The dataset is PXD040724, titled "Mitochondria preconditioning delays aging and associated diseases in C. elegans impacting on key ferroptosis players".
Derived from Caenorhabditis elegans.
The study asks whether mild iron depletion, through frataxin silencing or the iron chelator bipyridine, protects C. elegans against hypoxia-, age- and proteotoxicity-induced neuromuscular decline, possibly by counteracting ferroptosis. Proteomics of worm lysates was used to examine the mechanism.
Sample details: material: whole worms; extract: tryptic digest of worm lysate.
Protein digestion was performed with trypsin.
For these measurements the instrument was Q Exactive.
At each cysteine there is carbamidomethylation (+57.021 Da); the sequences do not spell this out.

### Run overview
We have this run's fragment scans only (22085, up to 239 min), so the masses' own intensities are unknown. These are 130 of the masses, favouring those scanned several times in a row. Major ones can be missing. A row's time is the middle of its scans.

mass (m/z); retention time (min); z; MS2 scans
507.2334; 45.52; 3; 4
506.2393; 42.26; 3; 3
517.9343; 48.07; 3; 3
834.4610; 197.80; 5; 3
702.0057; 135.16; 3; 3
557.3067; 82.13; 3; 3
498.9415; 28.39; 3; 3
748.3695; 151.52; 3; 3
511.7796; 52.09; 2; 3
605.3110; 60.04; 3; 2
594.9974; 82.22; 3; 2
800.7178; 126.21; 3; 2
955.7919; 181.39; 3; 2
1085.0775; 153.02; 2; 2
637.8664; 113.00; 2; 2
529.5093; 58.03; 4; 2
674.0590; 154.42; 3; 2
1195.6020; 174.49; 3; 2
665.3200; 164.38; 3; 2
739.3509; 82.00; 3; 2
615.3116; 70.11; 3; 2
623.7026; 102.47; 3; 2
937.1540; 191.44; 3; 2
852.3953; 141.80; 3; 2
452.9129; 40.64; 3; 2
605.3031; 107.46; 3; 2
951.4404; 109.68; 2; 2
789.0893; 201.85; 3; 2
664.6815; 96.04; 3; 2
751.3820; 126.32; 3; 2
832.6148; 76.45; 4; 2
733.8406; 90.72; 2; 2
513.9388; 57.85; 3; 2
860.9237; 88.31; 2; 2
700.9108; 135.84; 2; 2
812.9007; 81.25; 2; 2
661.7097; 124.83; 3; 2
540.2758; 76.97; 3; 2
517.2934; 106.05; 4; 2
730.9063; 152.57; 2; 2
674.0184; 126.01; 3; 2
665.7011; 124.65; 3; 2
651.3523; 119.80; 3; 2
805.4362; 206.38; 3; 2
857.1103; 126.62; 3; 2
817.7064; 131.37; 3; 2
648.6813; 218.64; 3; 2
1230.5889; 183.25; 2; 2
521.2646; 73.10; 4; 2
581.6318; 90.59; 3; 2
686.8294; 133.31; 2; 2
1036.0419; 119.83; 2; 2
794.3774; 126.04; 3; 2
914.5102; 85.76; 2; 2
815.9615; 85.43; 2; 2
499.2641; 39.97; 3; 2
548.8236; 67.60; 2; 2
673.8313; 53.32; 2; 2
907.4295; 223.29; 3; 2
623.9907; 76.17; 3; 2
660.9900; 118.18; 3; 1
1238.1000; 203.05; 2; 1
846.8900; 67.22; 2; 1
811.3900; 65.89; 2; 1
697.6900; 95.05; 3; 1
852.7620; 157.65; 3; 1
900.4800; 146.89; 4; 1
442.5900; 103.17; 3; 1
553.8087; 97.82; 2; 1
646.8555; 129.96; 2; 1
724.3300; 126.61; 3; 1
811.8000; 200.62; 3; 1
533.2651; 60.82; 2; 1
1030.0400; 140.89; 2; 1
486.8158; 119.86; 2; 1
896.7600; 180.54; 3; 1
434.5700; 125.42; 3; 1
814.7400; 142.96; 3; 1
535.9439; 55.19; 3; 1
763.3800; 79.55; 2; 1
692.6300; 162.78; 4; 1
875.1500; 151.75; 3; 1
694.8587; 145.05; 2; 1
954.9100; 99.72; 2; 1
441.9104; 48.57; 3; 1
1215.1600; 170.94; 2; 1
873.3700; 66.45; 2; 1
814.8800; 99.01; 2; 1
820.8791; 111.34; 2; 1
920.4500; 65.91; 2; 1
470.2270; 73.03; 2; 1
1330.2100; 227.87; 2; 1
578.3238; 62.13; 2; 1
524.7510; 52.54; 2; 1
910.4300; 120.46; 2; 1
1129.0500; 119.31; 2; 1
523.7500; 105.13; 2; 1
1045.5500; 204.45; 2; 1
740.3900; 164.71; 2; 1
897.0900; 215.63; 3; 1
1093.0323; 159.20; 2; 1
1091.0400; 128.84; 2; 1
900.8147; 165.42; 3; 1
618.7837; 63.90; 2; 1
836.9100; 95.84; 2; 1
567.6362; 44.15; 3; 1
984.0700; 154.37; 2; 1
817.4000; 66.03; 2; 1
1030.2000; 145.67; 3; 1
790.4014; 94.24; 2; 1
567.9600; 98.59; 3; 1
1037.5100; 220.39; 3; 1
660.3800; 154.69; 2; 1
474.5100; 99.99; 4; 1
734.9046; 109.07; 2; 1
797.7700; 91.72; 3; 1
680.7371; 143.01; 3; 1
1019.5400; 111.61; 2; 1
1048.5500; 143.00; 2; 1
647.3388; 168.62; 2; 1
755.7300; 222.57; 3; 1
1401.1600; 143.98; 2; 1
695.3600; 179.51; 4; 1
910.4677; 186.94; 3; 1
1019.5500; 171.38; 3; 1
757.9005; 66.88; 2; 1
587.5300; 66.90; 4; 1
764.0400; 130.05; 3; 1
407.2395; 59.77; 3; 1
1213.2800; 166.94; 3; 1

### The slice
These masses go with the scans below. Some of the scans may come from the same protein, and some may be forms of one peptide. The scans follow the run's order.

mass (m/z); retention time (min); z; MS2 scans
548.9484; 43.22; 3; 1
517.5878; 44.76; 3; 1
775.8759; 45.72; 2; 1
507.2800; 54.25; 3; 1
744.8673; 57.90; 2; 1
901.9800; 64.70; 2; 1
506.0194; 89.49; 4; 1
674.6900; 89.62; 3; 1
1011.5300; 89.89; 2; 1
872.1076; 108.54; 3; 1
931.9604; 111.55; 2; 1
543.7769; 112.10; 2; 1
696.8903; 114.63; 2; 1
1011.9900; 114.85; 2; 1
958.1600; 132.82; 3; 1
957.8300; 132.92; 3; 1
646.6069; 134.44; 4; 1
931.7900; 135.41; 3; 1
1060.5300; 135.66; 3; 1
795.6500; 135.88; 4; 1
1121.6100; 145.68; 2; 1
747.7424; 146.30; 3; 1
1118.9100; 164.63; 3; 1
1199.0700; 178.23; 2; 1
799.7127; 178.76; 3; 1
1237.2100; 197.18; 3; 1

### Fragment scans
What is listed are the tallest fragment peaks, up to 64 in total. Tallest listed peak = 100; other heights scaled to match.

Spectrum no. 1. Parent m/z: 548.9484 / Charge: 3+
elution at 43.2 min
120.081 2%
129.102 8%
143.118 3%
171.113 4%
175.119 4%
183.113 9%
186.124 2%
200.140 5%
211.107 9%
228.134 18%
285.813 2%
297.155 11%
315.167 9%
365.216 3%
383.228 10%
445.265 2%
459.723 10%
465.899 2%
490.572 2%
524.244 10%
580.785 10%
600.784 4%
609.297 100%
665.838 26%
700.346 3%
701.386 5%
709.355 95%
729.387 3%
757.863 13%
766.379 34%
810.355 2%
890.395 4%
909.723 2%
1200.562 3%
Interpretation: LNSIGLENTEENRR - 99%
Fragment matches:
m/z 609.30: y10++
m/z 709.36: y12++
m/z 766.38: y13++
m/z 665.84: y11++
m/z 228.13: b2
m/z 757.86: y13-NH3++
m/z 297.16: b3-H2O
m/z 524.24: y8++
m/z 459.72: y7++
m/z 580.79: y9++
m/z 315.17: b3
m/z 211.11: b2-NH3
m/z 200.14: a2
m/z 175.12: y1
m/z 600.78: y10-NH3++
m/z 171.11: internal IG
m/z 143.12: internal IG-CO
m/z 700.35: y12-H2O++
m/z 445.27: y3

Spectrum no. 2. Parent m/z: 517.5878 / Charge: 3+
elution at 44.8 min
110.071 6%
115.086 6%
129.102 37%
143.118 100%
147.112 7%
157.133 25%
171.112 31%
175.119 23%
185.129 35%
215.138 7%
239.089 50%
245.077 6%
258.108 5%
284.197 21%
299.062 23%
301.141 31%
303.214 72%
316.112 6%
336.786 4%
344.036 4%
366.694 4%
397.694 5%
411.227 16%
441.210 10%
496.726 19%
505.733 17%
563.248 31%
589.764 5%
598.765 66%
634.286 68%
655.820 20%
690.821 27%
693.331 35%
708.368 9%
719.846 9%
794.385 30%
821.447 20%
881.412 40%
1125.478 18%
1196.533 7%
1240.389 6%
Interpretation: GILAADESTGSMDKR - 99%
Fragment matches:
m/z 143.12: a2
m/z 303.21: y2
m/z 634.29: y12++
m/z 598.77: y11++
m/z 881.41: y8
m/z 693.33: y6
m/z 185.13: internal LA
m/z 563.25: y10++
m/z 171.11: b2
m/z 794.39: y7
m/z 690.82: y13++
m/z 157.13: internal LA-CO
m/z 175.12: y1
m/z 284.20: b3
m/z 496.73: y9-H2O++
m/z 1125.48: y10
m/z 505.73: y9++
m/z 441.21: y8++
m/z 1196.53: y11
m/z 245.08: internal DE
m/z 316.11: internal ADE
m/z 258.11: internal AAD
m/z 589.76: y11-H2O++
m/z 397.69: y7++

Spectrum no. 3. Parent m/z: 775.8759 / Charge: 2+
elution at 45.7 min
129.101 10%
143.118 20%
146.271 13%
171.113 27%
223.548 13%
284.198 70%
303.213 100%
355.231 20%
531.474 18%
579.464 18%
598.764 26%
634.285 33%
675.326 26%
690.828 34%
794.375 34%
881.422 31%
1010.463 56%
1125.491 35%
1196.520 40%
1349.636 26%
The same neutral mass as scan 2, in a different charge state. The peaks in common include scan 2's y2, y7, y8, y10, y11, y11++, y12++ and y13++.
Interpretation: GILAADESTGSMDKR - 99%
Fragment matches:
m/z 303.21: y2
m/z 284.20: b3
m/z 1010.46: y9
m/z 1196.52: y11
m/z 1125.49: y10
m/z 690.83: y13++
m/z 794.38: y7
m/z 634.29: y12++
m/z 881.42: y8
m/z 171.11: b2
m/z 675.33: y6-H2O
m/z 598.76: y11++
m/z 143.12: a2
m/z 355.23: b4

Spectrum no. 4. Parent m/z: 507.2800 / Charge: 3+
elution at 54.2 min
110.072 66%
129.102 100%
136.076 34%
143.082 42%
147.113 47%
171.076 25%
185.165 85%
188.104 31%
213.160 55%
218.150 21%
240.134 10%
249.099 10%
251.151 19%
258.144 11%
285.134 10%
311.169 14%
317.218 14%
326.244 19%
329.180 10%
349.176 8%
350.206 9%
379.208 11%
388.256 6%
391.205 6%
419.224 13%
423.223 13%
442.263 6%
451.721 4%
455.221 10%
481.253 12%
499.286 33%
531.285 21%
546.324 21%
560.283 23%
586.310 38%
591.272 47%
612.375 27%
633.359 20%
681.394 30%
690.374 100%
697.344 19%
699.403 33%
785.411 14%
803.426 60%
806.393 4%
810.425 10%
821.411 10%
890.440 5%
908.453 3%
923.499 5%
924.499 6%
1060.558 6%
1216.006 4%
Interpretation: KAEIGISMGSGTAVAK - 90%
Fragment matches:
m/z 690.37: y8
m/z 129.10: y1-H2O
m/z 147.11: y1
m/z 699.40: b7
m/z 499.29: b5
m/z 681.39: b7-H2O
m/z 612.38: b6
m/z 218.15: y2
m/z 546.32: y6
m/z 633.36: y7
m/z 311.17: b3-H2O
m/z 317.22: y3
m/z 258.14: internal GIS
m/z 240.13: internal GIS-H2O
m/z 821.41: y9
m/z 329.18: b3
m/z 350.21: b7++
m/z 388.26: y4
m/z 442.26: b4
m/z 1060.56: y12-H2O
m/z 890.44: y10-H2O
m/z 908.45: y10

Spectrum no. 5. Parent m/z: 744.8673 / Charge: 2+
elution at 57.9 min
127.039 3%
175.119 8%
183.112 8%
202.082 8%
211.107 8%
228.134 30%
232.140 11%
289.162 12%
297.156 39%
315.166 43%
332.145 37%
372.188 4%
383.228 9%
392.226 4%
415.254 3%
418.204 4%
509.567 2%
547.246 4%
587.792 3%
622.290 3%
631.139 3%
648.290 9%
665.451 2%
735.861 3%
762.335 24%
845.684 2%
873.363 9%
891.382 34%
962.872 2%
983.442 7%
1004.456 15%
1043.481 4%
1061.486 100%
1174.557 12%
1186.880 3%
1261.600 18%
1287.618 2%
Relative to scan 1, the neutral mass is about 156.10 Da lighter. Recurring here: scan 1's b2, b3 and y1. Moved by the same mass, divided by the ion's charge: scan 1's y3 to 289.16 (y2 here), y11++ to 587.79 (y10++ here).
Interpretation: LNSIGLENTEENR - 99%
Fragment matches:
m/z 1061.49: y9
m/z 315.17: b3
m/z 297.16: b3-H2O
m/z 891.38: y7
m/z 228.13: b2
m/z 762.34: y6
m/z 1261.60: y11
m/z 1004.46: y8
m/z 289.16: y2
m/z 648.29: y5
m/z 873.36: y7-H2O
m/z 211.11: b2-NH3
m/z 202.08: internal NS
m/z 175.12: y1
m/z 1043.48: y9-H2O
m/z 372.19: internal NSIG
m/z 547.25: y4
m/z 418.20: y3
m/z 735.86: precursor-H2O++
m/z 587.79: y10++

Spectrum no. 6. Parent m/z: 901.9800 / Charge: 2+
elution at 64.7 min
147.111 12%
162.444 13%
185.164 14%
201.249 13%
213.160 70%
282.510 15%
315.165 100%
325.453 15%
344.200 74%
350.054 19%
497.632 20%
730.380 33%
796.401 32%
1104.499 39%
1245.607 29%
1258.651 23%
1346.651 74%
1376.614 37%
Interpretation: VIMITGDNKNTAEAIGR - 90%
Fragment matches:
m/z 344.20: b3
m/z 1346.65: y13
m/z 213.16: b2
m/z 730.38: b7
m/z 1245.61: y12
m/z 1258.65: b12
m/z 185.16: a2

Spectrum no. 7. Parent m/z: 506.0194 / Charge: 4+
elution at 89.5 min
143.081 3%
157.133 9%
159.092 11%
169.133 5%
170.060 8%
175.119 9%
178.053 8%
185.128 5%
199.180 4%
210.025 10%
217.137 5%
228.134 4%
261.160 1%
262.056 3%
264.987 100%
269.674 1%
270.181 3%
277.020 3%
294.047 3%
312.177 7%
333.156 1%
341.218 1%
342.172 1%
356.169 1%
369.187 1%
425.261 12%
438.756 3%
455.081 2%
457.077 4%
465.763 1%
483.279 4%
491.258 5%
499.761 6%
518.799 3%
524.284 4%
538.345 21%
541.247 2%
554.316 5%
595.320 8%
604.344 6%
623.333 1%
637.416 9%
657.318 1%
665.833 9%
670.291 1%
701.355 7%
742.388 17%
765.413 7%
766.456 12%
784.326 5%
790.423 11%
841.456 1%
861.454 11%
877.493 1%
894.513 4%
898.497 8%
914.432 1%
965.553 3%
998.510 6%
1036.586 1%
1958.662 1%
Interpretation: WAGKDENIAAAQEVLLHR - 99%
Fragment matches:
m/z 538.35: y4
m/z 766.46: y6
m/z 425.26: y3
m/z 159.09: immonium W
m/z 637.42: y5
m/z 175.12: y1
m/z 312.18: y2
m/z 784.33: b7-NH3
m/z 554.32: y10++
m/z 483.28: y8++
m/z 894.51: y7
m/z 518.80: y9++
m/z 438.76: y7-H2O++
m/z 965.55: y8
m/z 877.49: y7-NH3
m/z 914.43: b8
m/z 261.16: y4-NH3++
m/z 1036.59: y9
m/z 269.67: y4++

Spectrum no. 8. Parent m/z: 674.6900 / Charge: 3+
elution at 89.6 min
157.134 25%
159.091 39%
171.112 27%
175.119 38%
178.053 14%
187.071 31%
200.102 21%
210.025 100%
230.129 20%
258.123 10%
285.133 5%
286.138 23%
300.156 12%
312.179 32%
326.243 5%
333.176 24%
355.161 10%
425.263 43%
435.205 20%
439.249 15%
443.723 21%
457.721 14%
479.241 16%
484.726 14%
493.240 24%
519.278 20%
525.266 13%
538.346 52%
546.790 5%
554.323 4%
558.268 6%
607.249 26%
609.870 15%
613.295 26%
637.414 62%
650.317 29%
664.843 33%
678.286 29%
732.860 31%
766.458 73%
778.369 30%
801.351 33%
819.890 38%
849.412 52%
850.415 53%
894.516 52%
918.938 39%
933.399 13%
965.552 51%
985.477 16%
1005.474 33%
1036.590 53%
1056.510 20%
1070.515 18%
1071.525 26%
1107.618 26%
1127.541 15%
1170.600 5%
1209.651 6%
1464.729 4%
Interpretation: WAGKDENIAAAQEVLLHR selected as M+1 - 99%
Fragment matches:
m/z 766.46: y6
m/z 637.41: y5
m/z 1036.59: y9
m/z 538.35: y4
m/z 894.52: y7
m/z 965.55: y8
m/z 425.26: y3
m/z 159.09: immonium W
m/z 175.12: y1
m/z 801.35: b7
m/z 312.18: y2
m/z 1107.62: y10
m/z 493.24: b9++
m/z 200.10: internal AQ
m/z 1056.51: b10
m/z 230.13: a2
m/z 985.48: b9
m/z 1127.54: b11
m/z 439.25: y7-NH3++
m/z 484.73: b9-NH3++
m/z 457.72: b8++
m/z 258.12: b2
m/z 558.27: b5
m/z 326.24: internal VLL
m/z 554.32: y10++

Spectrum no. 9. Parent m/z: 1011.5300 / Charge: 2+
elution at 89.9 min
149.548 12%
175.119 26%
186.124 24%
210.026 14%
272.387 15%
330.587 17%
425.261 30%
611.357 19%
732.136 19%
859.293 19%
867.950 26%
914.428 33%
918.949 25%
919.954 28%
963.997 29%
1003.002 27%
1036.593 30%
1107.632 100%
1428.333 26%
Interpretation: WAGKDENIAAAQEVLLHR selected as M+1 - 60%
Fragment matches:
m/z 1107.63: y10
m/z 914.43: b8
m/z 1036.59: y9
m/z 425.26: y3
m/z 175.12: y1
m/z 186.12: internal GK

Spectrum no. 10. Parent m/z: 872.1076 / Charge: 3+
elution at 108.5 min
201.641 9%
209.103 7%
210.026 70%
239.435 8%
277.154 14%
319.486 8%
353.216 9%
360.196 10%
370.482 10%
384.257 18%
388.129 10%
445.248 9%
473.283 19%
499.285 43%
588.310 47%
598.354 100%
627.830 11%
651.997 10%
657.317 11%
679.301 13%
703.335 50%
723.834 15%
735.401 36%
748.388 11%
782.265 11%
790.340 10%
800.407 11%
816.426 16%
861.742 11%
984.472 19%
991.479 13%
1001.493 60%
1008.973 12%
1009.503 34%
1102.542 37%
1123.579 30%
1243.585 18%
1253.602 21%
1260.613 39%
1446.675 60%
Interpretation: VDKGVVPMAGTIGEGTTQGLDDLNAR - 90%
Fragment matches:
m/z 598.35: b6
m/z 1001.49: y9
m/z 1446.68: y14
m/z 703.34: y6
m/z 588.31: y5
m/z 499.29: b5
m/z 1260.61: y12
m/z 1102.54: y10
m/z 984.47: y9-NH3
m/z 473.28: y4
m/z 384.26: internal KGVV
m/z 1243.59: y12-NH3
m/z 816.43: y7
m/z 723.83: y14++
m/z 1008.97: y20++
m/z 360.20: y3
m/z 353.22: internal GVVP

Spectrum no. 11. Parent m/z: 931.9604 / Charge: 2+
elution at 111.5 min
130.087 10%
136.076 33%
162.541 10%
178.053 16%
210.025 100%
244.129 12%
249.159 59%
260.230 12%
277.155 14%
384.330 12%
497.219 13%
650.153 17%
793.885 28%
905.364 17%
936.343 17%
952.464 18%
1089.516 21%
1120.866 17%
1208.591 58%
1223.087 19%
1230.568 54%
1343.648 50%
Interpretation: YISGVIMFHETFYQK - 90%
Fragment matches:
m/z 249.16: a2
m/z 1230.57: y9
m/z 1343.65: y10
m/z 136.08: immonium Y
m/z 793.89: y13++
m/z 952.46: y7
m/z 277.16: b2
m/z 244.13: internal SGV
m/z 130.09: y1-NH3

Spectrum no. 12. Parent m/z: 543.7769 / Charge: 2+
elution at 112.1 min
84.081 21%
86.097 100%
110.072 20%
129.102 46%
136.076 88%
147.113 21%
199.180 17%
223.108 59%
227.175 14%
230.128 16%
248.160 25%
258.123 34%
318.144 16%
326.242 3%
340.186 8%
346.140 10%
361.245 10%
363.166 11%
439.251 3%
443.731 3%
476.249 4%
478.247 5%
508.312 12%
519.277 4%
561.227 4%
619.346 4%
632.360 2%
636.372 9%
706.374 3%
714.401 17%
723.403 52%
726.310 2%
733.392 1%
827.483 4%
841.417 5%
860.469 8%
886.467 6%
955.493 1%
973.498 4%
Interpretation: (ac)-ASYSQFLTK - 99%
Fragment matches:
m/z 86.10: immonium L/I
m/z 136.08: immonium Y
m/z 723.40: y6
m/z 129.10: y1-H2O
m/z 248.16: y2
m/z 147.11: y1
m/z 84.08: immonium K-NH3
m/z 508.31: y4
m/z 363.17: internal SQF
m/z 346.14: b3-H2O
m/z 361.25: y3
m/z 636.37: y5
m/z 886.47: y7
m/z 478.25: y8-H2O++
m/z 561.23: b5-H2O
m/z 619.35: y5-NH3
m/z 973.50: y8
m/z 476.25: internal SQFL
m/z 706.37: y6-NH3
m/z 726.31: b6
m/z 955.49: y8-H2O

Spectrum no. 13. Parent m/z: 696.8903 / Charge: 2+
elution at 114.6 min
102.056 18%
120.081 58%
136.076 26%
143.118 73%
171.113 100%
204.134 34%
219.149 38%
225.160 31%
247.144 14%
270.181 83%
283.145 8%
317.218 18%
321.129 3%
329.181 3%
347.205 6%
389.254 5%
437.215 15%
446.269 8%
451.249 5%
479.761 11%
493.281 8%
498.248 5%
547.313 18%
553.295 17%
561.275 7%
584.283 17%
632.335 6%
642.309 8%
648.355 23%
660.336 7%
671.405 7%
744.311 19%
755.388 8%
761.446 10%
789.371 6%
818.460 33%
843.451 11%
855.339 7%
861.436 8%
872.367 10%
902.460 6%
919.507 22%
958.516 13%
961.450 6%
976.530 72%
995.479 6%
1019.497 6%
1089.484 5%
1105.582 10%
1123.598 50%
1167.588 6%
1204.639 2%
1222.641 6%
Interpretation: GIVFGTGLTTEIGK - 99%
Fragment matches:
m/z 171.11: b2
m/z 270.18: b3
m/z 143.12: a2
m/z 976.53: y10
m/z 120.08: immonium F
m/z 1123.60: y11
m/z 219.15: internal VF-CO
m/z 204.13: y2
m/z 818.46: y8
m/z 648.36: y6
m/z 919.51: y9
m/z 317.22: y3
m/z 547.31: y5
m/z 102.06: immonium E
m/z 553.30: y11-H2O++
m/z 247.14: internal VF
m/z 958.52: y10-H2O
m/z 479.76: y10-H2O++
m/z 1105.58: y11-H2O
m/z 761.45: y7
m/z 632.34: b7
m/z 451.25: y9-H2O++
m/z 329.18: internal GTGL

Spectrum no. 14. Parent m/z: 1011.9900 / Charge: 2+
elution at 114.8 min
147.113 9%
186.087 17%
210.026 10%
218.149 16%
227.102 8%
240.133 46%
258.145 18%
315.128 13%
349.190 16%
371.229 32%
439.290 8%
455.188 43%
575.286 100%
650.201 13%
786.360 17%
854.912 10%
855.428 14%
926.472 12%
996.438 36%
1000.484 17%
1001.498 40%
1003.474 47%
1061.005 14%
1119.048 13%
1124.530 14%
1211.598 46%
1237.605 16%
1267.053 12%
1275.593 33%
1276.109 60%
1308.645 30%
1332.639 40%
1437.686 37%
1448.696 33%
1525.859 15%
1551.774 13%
Interpretation: NAESAIEALKEYEPEMAK - 99%
Fragment matches:
m/z 575.29: y5
m/z 1003.47: precursor-NH3++
m/z 240.13: internal KE-H2O
m/z 455.19: b5-H2O
m/z 1437.69: y12
m/z 996.44: y8
m/z 1448.70: b13
m/z 371.23: internal LKE
m/z 1308.65: y11
m/z 258.15: internal KE
m/z 186.09: b2
m/z 786.36: b8
m/z 349.19: y3
m/z 1237.61: y10
m/z 218.15: y2
m/z 1124.53: y9
m/z 315.13: b3
m/z 854.91: y15++
m/z 147.11: y1
m/z 227.10: internal EP

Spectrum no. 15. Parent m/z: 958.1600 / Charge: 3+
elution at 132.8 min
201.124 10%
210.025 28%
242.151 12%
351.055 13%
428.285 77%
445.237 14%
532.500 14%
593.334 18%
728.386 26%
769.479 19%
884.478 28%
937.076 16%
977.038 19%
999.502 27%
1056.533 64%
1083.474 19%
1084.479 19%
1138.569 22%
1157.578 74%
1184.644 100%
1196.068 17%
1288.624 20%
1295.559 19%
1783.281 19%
Interpretation: SKIVDILQSQGEITAMTGDGVNDAPALK selected as M+1 - 65%; or SKIVDILQSQ(deam)GEITAMTGDGVNDAPALK - 15%; or SKIVDILQ(deam)SQGEITAMTGDGVNDAPALK - 10%
Fragment matches, assuming the first:
m/z 428.29: b4
m/z 1157.58: y12
m/z 1056.53: y11
m/z 884.48: y9
m/z 999.50: y10
m/z 728.39: y7
m/z 1288.62: y13
m/z 769.48: b7
m/z 242.15: internal LQ

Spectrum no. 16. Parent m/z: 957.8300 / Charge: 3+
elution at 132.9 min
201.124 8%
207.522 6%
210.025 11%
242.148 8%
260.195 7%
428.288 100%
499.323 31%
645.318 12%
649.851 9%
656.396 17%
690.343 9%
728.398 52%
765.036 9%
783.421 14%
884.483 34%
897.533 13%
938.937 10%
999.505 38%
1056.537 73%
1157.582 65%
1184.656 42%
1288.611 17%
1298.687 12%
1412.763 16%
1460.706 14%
Interpretation: SKIVDILQSQGEITAMTGDGVNDAPALK - 90%
Fragment matches:
m/z 428.29: b4
m/z 1056.54: y11
m/z 1157.58: y12
m/z 728.40: y7
m/z 999.51: y10
m/z 884.48: y9
m/z 499.32: y5
m/z 656.40: b6
m/z 1288.61: y13
m/z 1460.71: y15
m/z 783.42: b15-H2O++
m/z 897.53: b8
m/z 1298.69: b12
m/z 649.85: b12++
m/z 242.15: internal LQ
m/z 260.20: y2

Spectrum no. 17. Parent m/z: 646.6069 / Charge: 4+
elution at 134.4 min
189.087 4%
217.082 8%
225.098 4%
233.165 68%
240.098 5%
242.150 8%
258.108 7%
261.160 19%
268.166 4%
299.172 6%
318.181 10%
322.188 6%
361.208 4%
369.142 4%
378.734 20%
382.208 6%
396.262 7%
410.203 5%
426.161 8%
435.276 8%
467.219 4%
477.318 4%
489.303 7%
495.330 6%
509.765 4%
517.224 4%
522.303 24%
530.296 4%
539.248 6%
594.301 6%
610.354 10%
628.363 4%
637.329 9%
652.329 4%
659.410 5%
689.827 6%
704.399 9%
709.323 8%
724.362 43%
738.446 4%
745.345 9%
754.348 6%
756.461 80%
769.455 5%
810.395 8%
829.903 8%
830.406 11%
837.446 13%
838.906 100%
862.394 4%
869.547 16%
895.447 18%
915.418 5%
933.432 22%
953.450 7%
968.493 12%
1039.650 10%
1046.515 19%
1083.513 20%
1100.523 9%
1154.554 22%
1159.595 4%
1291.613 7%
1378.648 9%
Interpretation: TDDGKPFTALLQEQGIIPGIKVDK - 99%
Fragment matches:
m/z 756.46: y7
m/z 933.43: b9
m/z 378.73: y7++
m/z 1046.52: b10
m/z 869.55: y8
m/z 1039.65: y10
m/z 610.35: internal PGIKVD
m/z 704.40: y13-NH3++
m/z 217.08: b2
m/z 435.28: y8++
m/z 396.26: internal PGIK
m/z 489.30: y4
m/z 299.17: internal QGI
m/z 495.33: internal PGIKV
m/z 915.42: b9-H2O
m/z 659.41: y6
m/z 769.46: y14++
m/z 530.30: internal PFTAL
m/z 467.22: b9++
m/z 517.22: b5
m/z 189.09: a2
m/z 1159.60: b11
m/z 738.45: y7-H2O
m/z 361.21: y3
m/z 268.17: internal IPG
m/z 862.39: b8
Likely interfering peptide: FLGLQSHADMISDSLFR, charge 3, m/z 646.32; its peaks: b2 261.16, b3 318.18, y2 322.19, y4 522.30, y5 637.33, y6 724.36, y7 837.45, y8 968.49, y9 1083.51, b10 1100.52, y10 1154.55, y11 1291.61, y12 1378.65

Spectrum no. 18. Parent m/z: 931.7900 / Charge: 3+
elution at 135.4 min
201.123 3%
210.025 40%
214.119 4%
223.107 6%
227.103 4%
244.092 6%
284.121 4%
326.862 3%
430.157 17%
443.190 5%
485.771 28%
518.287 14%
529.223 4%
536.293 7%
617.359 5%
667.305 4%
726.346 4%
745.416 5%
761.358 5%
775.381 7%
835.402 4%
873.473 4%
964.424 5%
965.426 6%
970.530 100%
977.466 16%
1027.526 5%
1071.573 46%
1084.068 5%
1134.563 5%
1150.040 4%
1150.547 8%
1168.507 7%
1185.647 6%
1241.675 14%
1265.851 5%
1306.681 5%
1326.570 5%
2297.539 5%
Interpretation: DANEVCKFFGTGPEGLTPQQVETLR - 99%
Fragment matches:
m/z 970.53: y8
m/z 1071.57: y9
m/z 485.77: y8++
m/z 430.16: b4
m/z 1241.68: y11
m/z 518.29: y4
m/z 1168.51: b10
m/z 536.29: y9++
m/z 965.43: b8 M+1
m/z 244.09: internal NE
m/z 745.42: y6
m/z 964.42: b8
m/z 617.36: y5
m/z 1326.57: b12
m/z 873.47: y7
m/z 284.12: internal GPE
m/z 529.22: b5
m/z 227.10: internal PE

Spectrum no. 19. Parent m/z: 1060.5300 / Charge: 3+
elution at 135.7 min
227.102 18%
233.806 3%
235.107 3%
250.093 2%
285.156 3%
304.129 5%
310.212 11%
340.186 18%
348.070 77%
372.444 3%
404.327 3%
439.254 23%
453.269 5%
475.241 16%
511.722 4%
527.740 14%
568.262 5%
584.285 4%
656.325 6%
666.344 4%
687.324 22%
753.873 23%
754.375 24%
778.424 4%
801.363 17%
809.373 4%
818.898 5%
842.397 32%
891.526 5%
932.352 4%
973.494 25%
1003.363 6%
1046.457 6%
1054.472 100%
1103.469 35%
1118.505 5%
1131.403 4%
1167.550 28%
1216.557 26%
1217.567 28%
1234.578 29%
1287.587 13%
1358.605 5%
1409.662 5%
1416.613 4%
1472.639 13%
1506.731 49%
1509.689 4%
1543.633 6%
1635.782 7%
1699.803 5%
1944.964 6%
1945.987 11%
Interpretation: YASICQQNGLVPIVEPEILPDGEHCLAR selected as M+1 - 85%
Fragment matches:
m/z 1054.47: y9
m/z 1506.73: y13
m/z 842.40: y7
m/z 1234.58: b11
m/z 1217.57: b11-NH3
m/z 1167.55: y10
m/z 1216.56: b11-H2O
m/z 754.38: y13++ M+1
m/z 439.25: internal PIVE
m/z 753.87: y13++
m/z 340.19: internal PEI
m/z 227.10: internal EP
m/z 527.74: y9++
m/z 310.21: internal LVP
m/z 1635.78: y14
m/z 1944.96: y17
m/z 656.33: y5
m/z 1409.66: y12
m/z 1118.51: b10-NH3
m/z 304.13: b3-H2O
m/z 453.27: internal PEIL
m/z 584.29: y10++
m/z 809.37: y14-H2O++
m/z 285.16: internal NGL
m/z 235.11: b2

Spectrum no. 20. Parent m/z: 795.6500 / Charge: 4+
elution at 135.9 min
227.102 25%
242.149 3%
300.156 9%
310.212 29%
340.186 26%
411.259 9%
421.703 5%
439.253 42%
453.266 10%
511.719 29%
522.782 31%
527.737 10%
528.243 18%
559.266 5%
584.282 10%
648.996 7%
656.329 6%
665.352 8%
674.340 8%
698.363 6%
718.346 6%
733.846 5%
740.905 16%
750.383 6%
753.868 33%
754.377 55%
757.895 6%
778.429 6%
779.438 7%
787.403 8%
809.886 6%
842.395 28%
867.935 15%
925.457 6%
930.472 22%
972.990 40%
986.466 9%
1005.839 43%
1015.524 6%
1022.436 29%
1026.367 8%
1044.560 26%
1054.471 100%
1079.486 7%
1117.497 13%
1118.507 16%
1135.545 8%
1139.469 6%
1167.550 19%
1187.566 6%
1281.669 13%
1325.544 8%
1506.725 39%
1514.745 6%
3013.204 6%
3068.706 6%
Interpretation: YASICQQNGLVPIVEPEILPDGEHCLAR selected as M+1 - 90%
Fragment matches:
m/z 1054.47: y9
m/z 1005.84: y27+++
m/z 439.25: internal PIVE
m/z 972.99: y17++
m/z 1506.73: y13
m/z 753.87: y13++
m/z 1022.44: b9
m/z 310.21: internal LVP
m/z 842.40: y7
m/z 340.19: internal PEI
m/z 227.10: internal EP
m/z 1167.55: y10
m/z 528.24: y9++ M+1
m/z 1118.51: b10-NH3
m/z 867.94: y15++
m/z 1117.50: b10-H2O
m/z 527.74: y9++
m/z 584.28: y10++
m/z 665.35: internal PIVEPE
m/z 649.00: y17+++
m/z 809.89: y14-NH3++
m/z 656.33: y5
m/z 421.70: y7++

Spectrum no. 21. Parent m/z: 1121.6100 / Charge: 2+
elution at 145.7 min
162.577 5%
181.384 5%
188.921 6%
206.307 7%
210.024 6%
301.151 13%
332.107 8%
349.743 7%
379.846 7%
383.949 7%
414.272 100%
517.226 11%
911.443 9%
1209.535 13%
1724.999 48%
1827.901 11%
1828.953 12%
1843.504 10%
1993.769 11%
Interpretation: TDDGKPFTALLQEQGIIPGIK selected as M+1 - 60%
Fragment matches:
m/z 414.27: y4
m/z 1725.00: y16
m/z 301.15: internal DGK
m/z 517.23: b5
m/z 332.11: b3

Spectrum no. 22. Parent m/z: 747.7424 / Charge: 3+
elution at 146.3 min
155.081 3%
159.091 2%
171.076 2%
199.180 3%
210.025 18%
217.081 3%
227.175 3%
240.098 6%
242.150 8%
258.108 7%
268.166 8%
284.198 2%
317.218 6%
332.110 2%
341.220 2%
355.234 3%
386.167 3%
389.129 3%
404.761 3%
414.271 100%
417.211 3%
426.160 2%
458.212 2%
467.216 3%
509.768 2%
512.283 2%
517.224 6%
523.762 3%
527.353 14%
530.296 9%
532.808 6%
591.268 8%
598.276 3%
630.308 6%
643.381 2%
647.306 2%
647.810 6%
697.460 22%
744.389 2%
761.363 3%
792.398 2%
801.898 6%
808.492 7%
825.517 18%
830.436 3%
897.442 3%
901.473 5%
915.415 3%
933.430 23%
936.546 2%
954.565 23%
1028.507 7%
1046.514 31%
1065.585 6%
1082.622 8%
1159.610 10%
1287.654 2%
Against scan 17, the neutral mass is about 342.19 Da lighter. Shared peaks include that scan's b2, b5, b9, b9++, b10 and b11. Shifted by that mass: scan 17's y6 to 317.22 (y3 here), y7 to 414.27 (y4 here), y8 to 527.35 (y5 here), y10 to 697.46 (y7 here).
Interpretation: TDDGKPFTALLQEQGIIPGIK - 99%
Fragment matches:
m/z 414.27: y4
m/z 1046.51: b10
m/z 954.57: y9
m/z 933.43: b9
m/z 697.46: y7
m/z 825.52: y8
m/z 527.35: y5
m/z 1159.61: b11
m/z 530.30: internal PFTAL
m/z 242.15: internal LQ
m/z 1082.62: y10
m/z 268.17: internal IPG
m/z 258.11: internal QE
m/z 1028.51: b10-H2O
m/z 808.49: y8-NH3
m/z 532.81: y10-H2O++
m/z 1065.59: y10-NH3
m/z 240.10: internal QE-H2O
m/z 517.22: b5
m/z 317.22: y3
m/z 523.76: b10++
m/z 227.18: internal LL
m/z 915.42: b9-H2O
m/z 417.21: internal PFTA
m/z 386.17: internal QEQ
m/z 155.08: internal PG
m/z 199.18: internal LL-CO
m/z 217.08: b2
m/z 389.13: b4
m/z 467.22: b9++
m/z 355.23: internal LLQ
m/z 332.11: b3
m/z 936.55: y9-H2O
m/z 792.40: b15-H2O++
m/z 1287.65: b12
m/z 284.20: internal GII
m/z 643.38: internal PFTALL
m/z 458.21: b9-H2O++

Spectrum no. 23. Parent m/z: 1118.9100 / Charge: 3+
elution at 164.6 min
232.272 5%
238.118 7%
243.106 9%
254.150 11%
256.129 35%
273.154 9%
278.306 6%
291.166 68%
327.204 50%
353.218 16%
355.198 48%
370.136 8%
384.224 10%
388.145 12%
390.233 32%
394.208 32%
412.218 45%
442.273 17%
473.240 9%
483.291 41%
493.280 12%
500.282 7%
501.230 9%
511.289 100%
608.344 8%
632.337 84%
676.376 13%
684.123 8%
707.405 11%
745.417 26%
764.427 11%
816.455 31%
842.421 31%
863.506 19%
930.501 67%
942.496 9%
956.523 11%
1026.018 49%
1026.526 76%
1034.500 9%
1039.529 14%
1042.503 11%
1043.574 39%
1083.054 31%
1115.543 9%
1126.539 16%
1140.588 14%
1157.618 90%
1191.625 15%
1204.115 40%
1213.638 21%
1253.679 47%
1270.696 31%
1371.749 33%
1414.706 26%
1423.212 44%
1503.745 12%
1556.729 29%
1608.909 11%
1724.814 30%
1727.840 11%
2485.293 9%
Interpretation: GVPSAVPGVVFLSGGQSEEDATLNLNAINQVSGK - 90%
Fragment matches:
m/z 511.29: b6
m/z 1157.62: y11
m/z 632.34: y6
m/z 291.17: y3
m/z 930.50: y9
m/z 355.20: internal VPSA
m/z 1253.68: y12-NH3
m/z 412.22: b5
m/z 483.29: a6
m/z 1043.57: y10
m/z 256.13: internal PSA
m/z 1371.75: y13
m/z 390.23: y4
m/z 394.21: b5-H2O
m/z 1270.70: y12
m/z 816.46: y8
m/z 745.42: y7
m/z 863.51: b10
m/z 353.22: internal VPGV
m/z 1140.59: y11-NH3
m/z 493.28: b6-H2O
m/z 764.43: b9
m/z 254.15: b3
m/z 384.22: a5
m/z 273.15: y3-H2O
m/z 243.11: internal NQ
m/z 608.34: b7
m/z 500.28: y5-H2O
m/z 238.12: internal PSA-H2O

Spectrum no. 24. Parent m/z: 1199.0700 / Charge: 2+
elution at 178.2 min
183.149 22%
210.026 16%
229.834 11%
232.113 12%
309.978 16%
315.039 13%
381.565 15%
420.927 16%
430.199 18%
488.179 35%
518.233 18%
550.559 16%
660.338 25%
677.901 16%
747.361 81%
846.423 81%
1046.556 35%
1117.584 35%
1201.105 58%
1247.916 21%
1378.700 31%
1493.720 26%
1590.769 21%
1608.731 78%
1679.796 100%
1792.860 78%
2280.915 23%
Interpretation: SASEMVLADDNFASIVSAVEEGR - 90%
Fragment matches:
m/z 1679.80: y16
m/z 747.36: y7
m/z 846.42: y8
m/z 1792.86: y17
m/z 1608.73: y15
m/z 1117.58: y11
m/z 1046.56: y10
m/z 488.18: b5-H2O
m/z 1378.70: y13
m/z 1493.72: y14
m/z 660.34: y6
m/z 1590.77: y15-H2O

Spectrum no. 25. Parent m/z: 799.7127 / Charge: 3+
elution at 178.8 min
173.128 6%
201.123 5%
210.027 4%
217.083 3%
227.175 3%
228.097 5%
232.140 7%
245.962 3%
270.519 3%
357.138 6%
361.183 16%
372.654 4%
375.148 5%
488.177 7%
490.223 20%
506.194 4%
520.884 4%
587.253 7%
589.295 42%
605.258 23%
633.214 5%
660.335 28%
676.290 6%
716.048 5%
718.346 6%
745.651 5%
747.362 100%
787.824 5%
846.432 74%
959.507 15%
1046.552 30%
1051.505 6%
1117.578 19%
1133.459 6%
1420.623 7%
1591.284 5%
Same neutral mass as scan 24, at another charge. Recurring here: that scan's y6, y7, y8, y10 and y11.
Interpretation: SASEMVLADDNFASIVSAVEEGR - 99%
Fragment matches:
m/z 747.36: y7
m/z 846.43: y8
m/z 589.30: y5
m/z 1046.55: y10
m/z 660.34: y6
m/z 605.26: b6
m/z 490.22: y4
m/z 1117.58: y11
m/z 361.18: y3
m/z 959.51: y9
m/z 488.18: b5-H2O
m/z 232.14: y2
m/z 1420.62: b14-H2O
m/z 587.25: b6-H2O
m/z 718.35: b7
m/z 173.13: internal SI-CO
m/z 357.14: b4-H2O
m/z 1133.46: b11
m/z 201.12: internal SI
m/z 228.10: b3-H2O
m/z 375.15: b4
m/z 506.19: b5
m/z 217.08: internal SE

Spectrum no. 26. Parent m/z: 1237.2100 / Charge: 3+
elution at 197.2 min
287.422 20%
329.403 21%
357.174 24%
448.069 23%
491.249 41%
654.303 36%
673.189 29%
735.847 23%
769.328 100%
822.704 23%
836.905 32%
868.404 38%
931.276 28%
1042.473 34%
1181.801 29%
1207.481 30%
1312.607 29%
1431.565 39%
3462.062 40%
Interpretation: EINPAAGEFESLTELAMICAMCNDSSVDYNETK - 60%
Fragment matches:
m/z 769.33: y6
m/z 491.25: y4
m/z 1431.57: y12
m/z 868.40: y7
m/z 654.30: y5
m/z 1042.47: y9
m/z 357.17: b3

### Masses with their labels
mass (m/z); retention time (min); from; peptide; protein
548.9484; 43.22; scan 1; LNSIGLENTEENRR; aldo-1
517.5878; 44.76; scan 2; GILAADESTGSMDKR; aldo-1
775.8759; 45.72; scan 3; GILAADESTGSMDKR; aldo-1
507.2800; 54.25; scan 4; KAEIGISMGSGTAVAK; sca-1
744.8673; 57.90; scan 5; LNSIGLENTEENR; aldo-1
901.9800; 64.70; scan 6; VIMITGDNKNTAEAIGR; sca-1
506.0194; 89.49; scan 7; WAGKDENIAAAQEVLLHR; aldo-1
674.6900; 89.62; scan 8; WAGKDENIAAAQEVLLHR selected as M+1; aldo-1
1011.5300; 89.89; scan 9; WAGKDENIAAAQEVLLHR selected as M+1 (uncertain); aldo-1, if the peptide is right
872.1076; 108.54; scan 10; VDKGVVPMAGTIGEGTTQGLDDLNAR; aldo-1
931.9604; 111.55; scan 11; YISGVIMFHETFYQK; aldo-1
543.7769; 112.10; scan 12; (ac)-ASYSQFLTK; aldo-1
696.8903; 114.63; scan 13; GIVFGTGLTTEIGK; sca-1
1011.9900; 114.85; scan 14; NAESAIEALKEYEPEMAK; sca-1
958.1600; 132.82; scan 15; SKIVDILQSQGEITAMTGDGVNDAPALK selected as M+1 (uncertain); sca-1
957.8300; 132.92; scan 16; SKIVDILQSQGEITAMTGDGVNDAPALK; sca-1
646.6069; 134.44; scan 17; TDDGKPFTALLQEQGIIPGIKVDK; aldo-1
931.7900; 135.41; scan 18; DANEVCKFFGTGPEGLTPQQVETLR; sca-1
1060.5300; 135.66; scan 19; YASICQQNGLVPIVEPEILPDGEHCLAR selected as M+1; aldo-1
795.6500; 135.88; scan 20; YASICQQNGLVPIVEPEILPDGEHCLAR selected as M+1; aldo-1
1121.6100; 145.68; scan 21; TDDGKPFTALLQEQGIIPGIK selected as M+1 (uncertain); aldo-1, if the peptide is right
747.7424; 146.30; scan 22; TDDGKPFTALLQEQGIIPGIK; aldo-1
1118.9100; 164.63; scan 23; GVPSAVPGVVFLSGGQSEEDATLNLNAINQVSGK; aldo-1
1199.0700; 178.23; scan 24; SASEMVLADDNFASIVSAVEEGR; sca-1
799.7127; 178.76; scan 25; SASEMVLADDNFASIVSAVEEGR; sca-1
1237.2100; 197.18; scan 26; EINPAAGEFESLTELAMICAMCNDSSVDYNETK (uncertain); sca-1, if the peptide is right

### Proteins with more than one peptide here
- Scans 1, 2, 3, 5, 7, 8, 10, 11, 12, 17, 19, 20, 22 and 23: 11 peptides of Fructose-bisphosphate aldolase 1 (aldo-1, P54216). These scans cover residues 2-10, 29-57, 73-134, 175-202, 262-295 and 316-333 of its 366 residues. Scans 9 and 21 may belong here too.
- Scans 4, 6, 13, 14, 15, 16, 18, 24 and 25: 7 peptides of Calcium-transporting ATPase (sca-1, G5EEK8). These scans cover residues 8-32, 113-130, 223-236, 622-638 and 686-752 of its 1059 residues. Scan 26 may belong here too.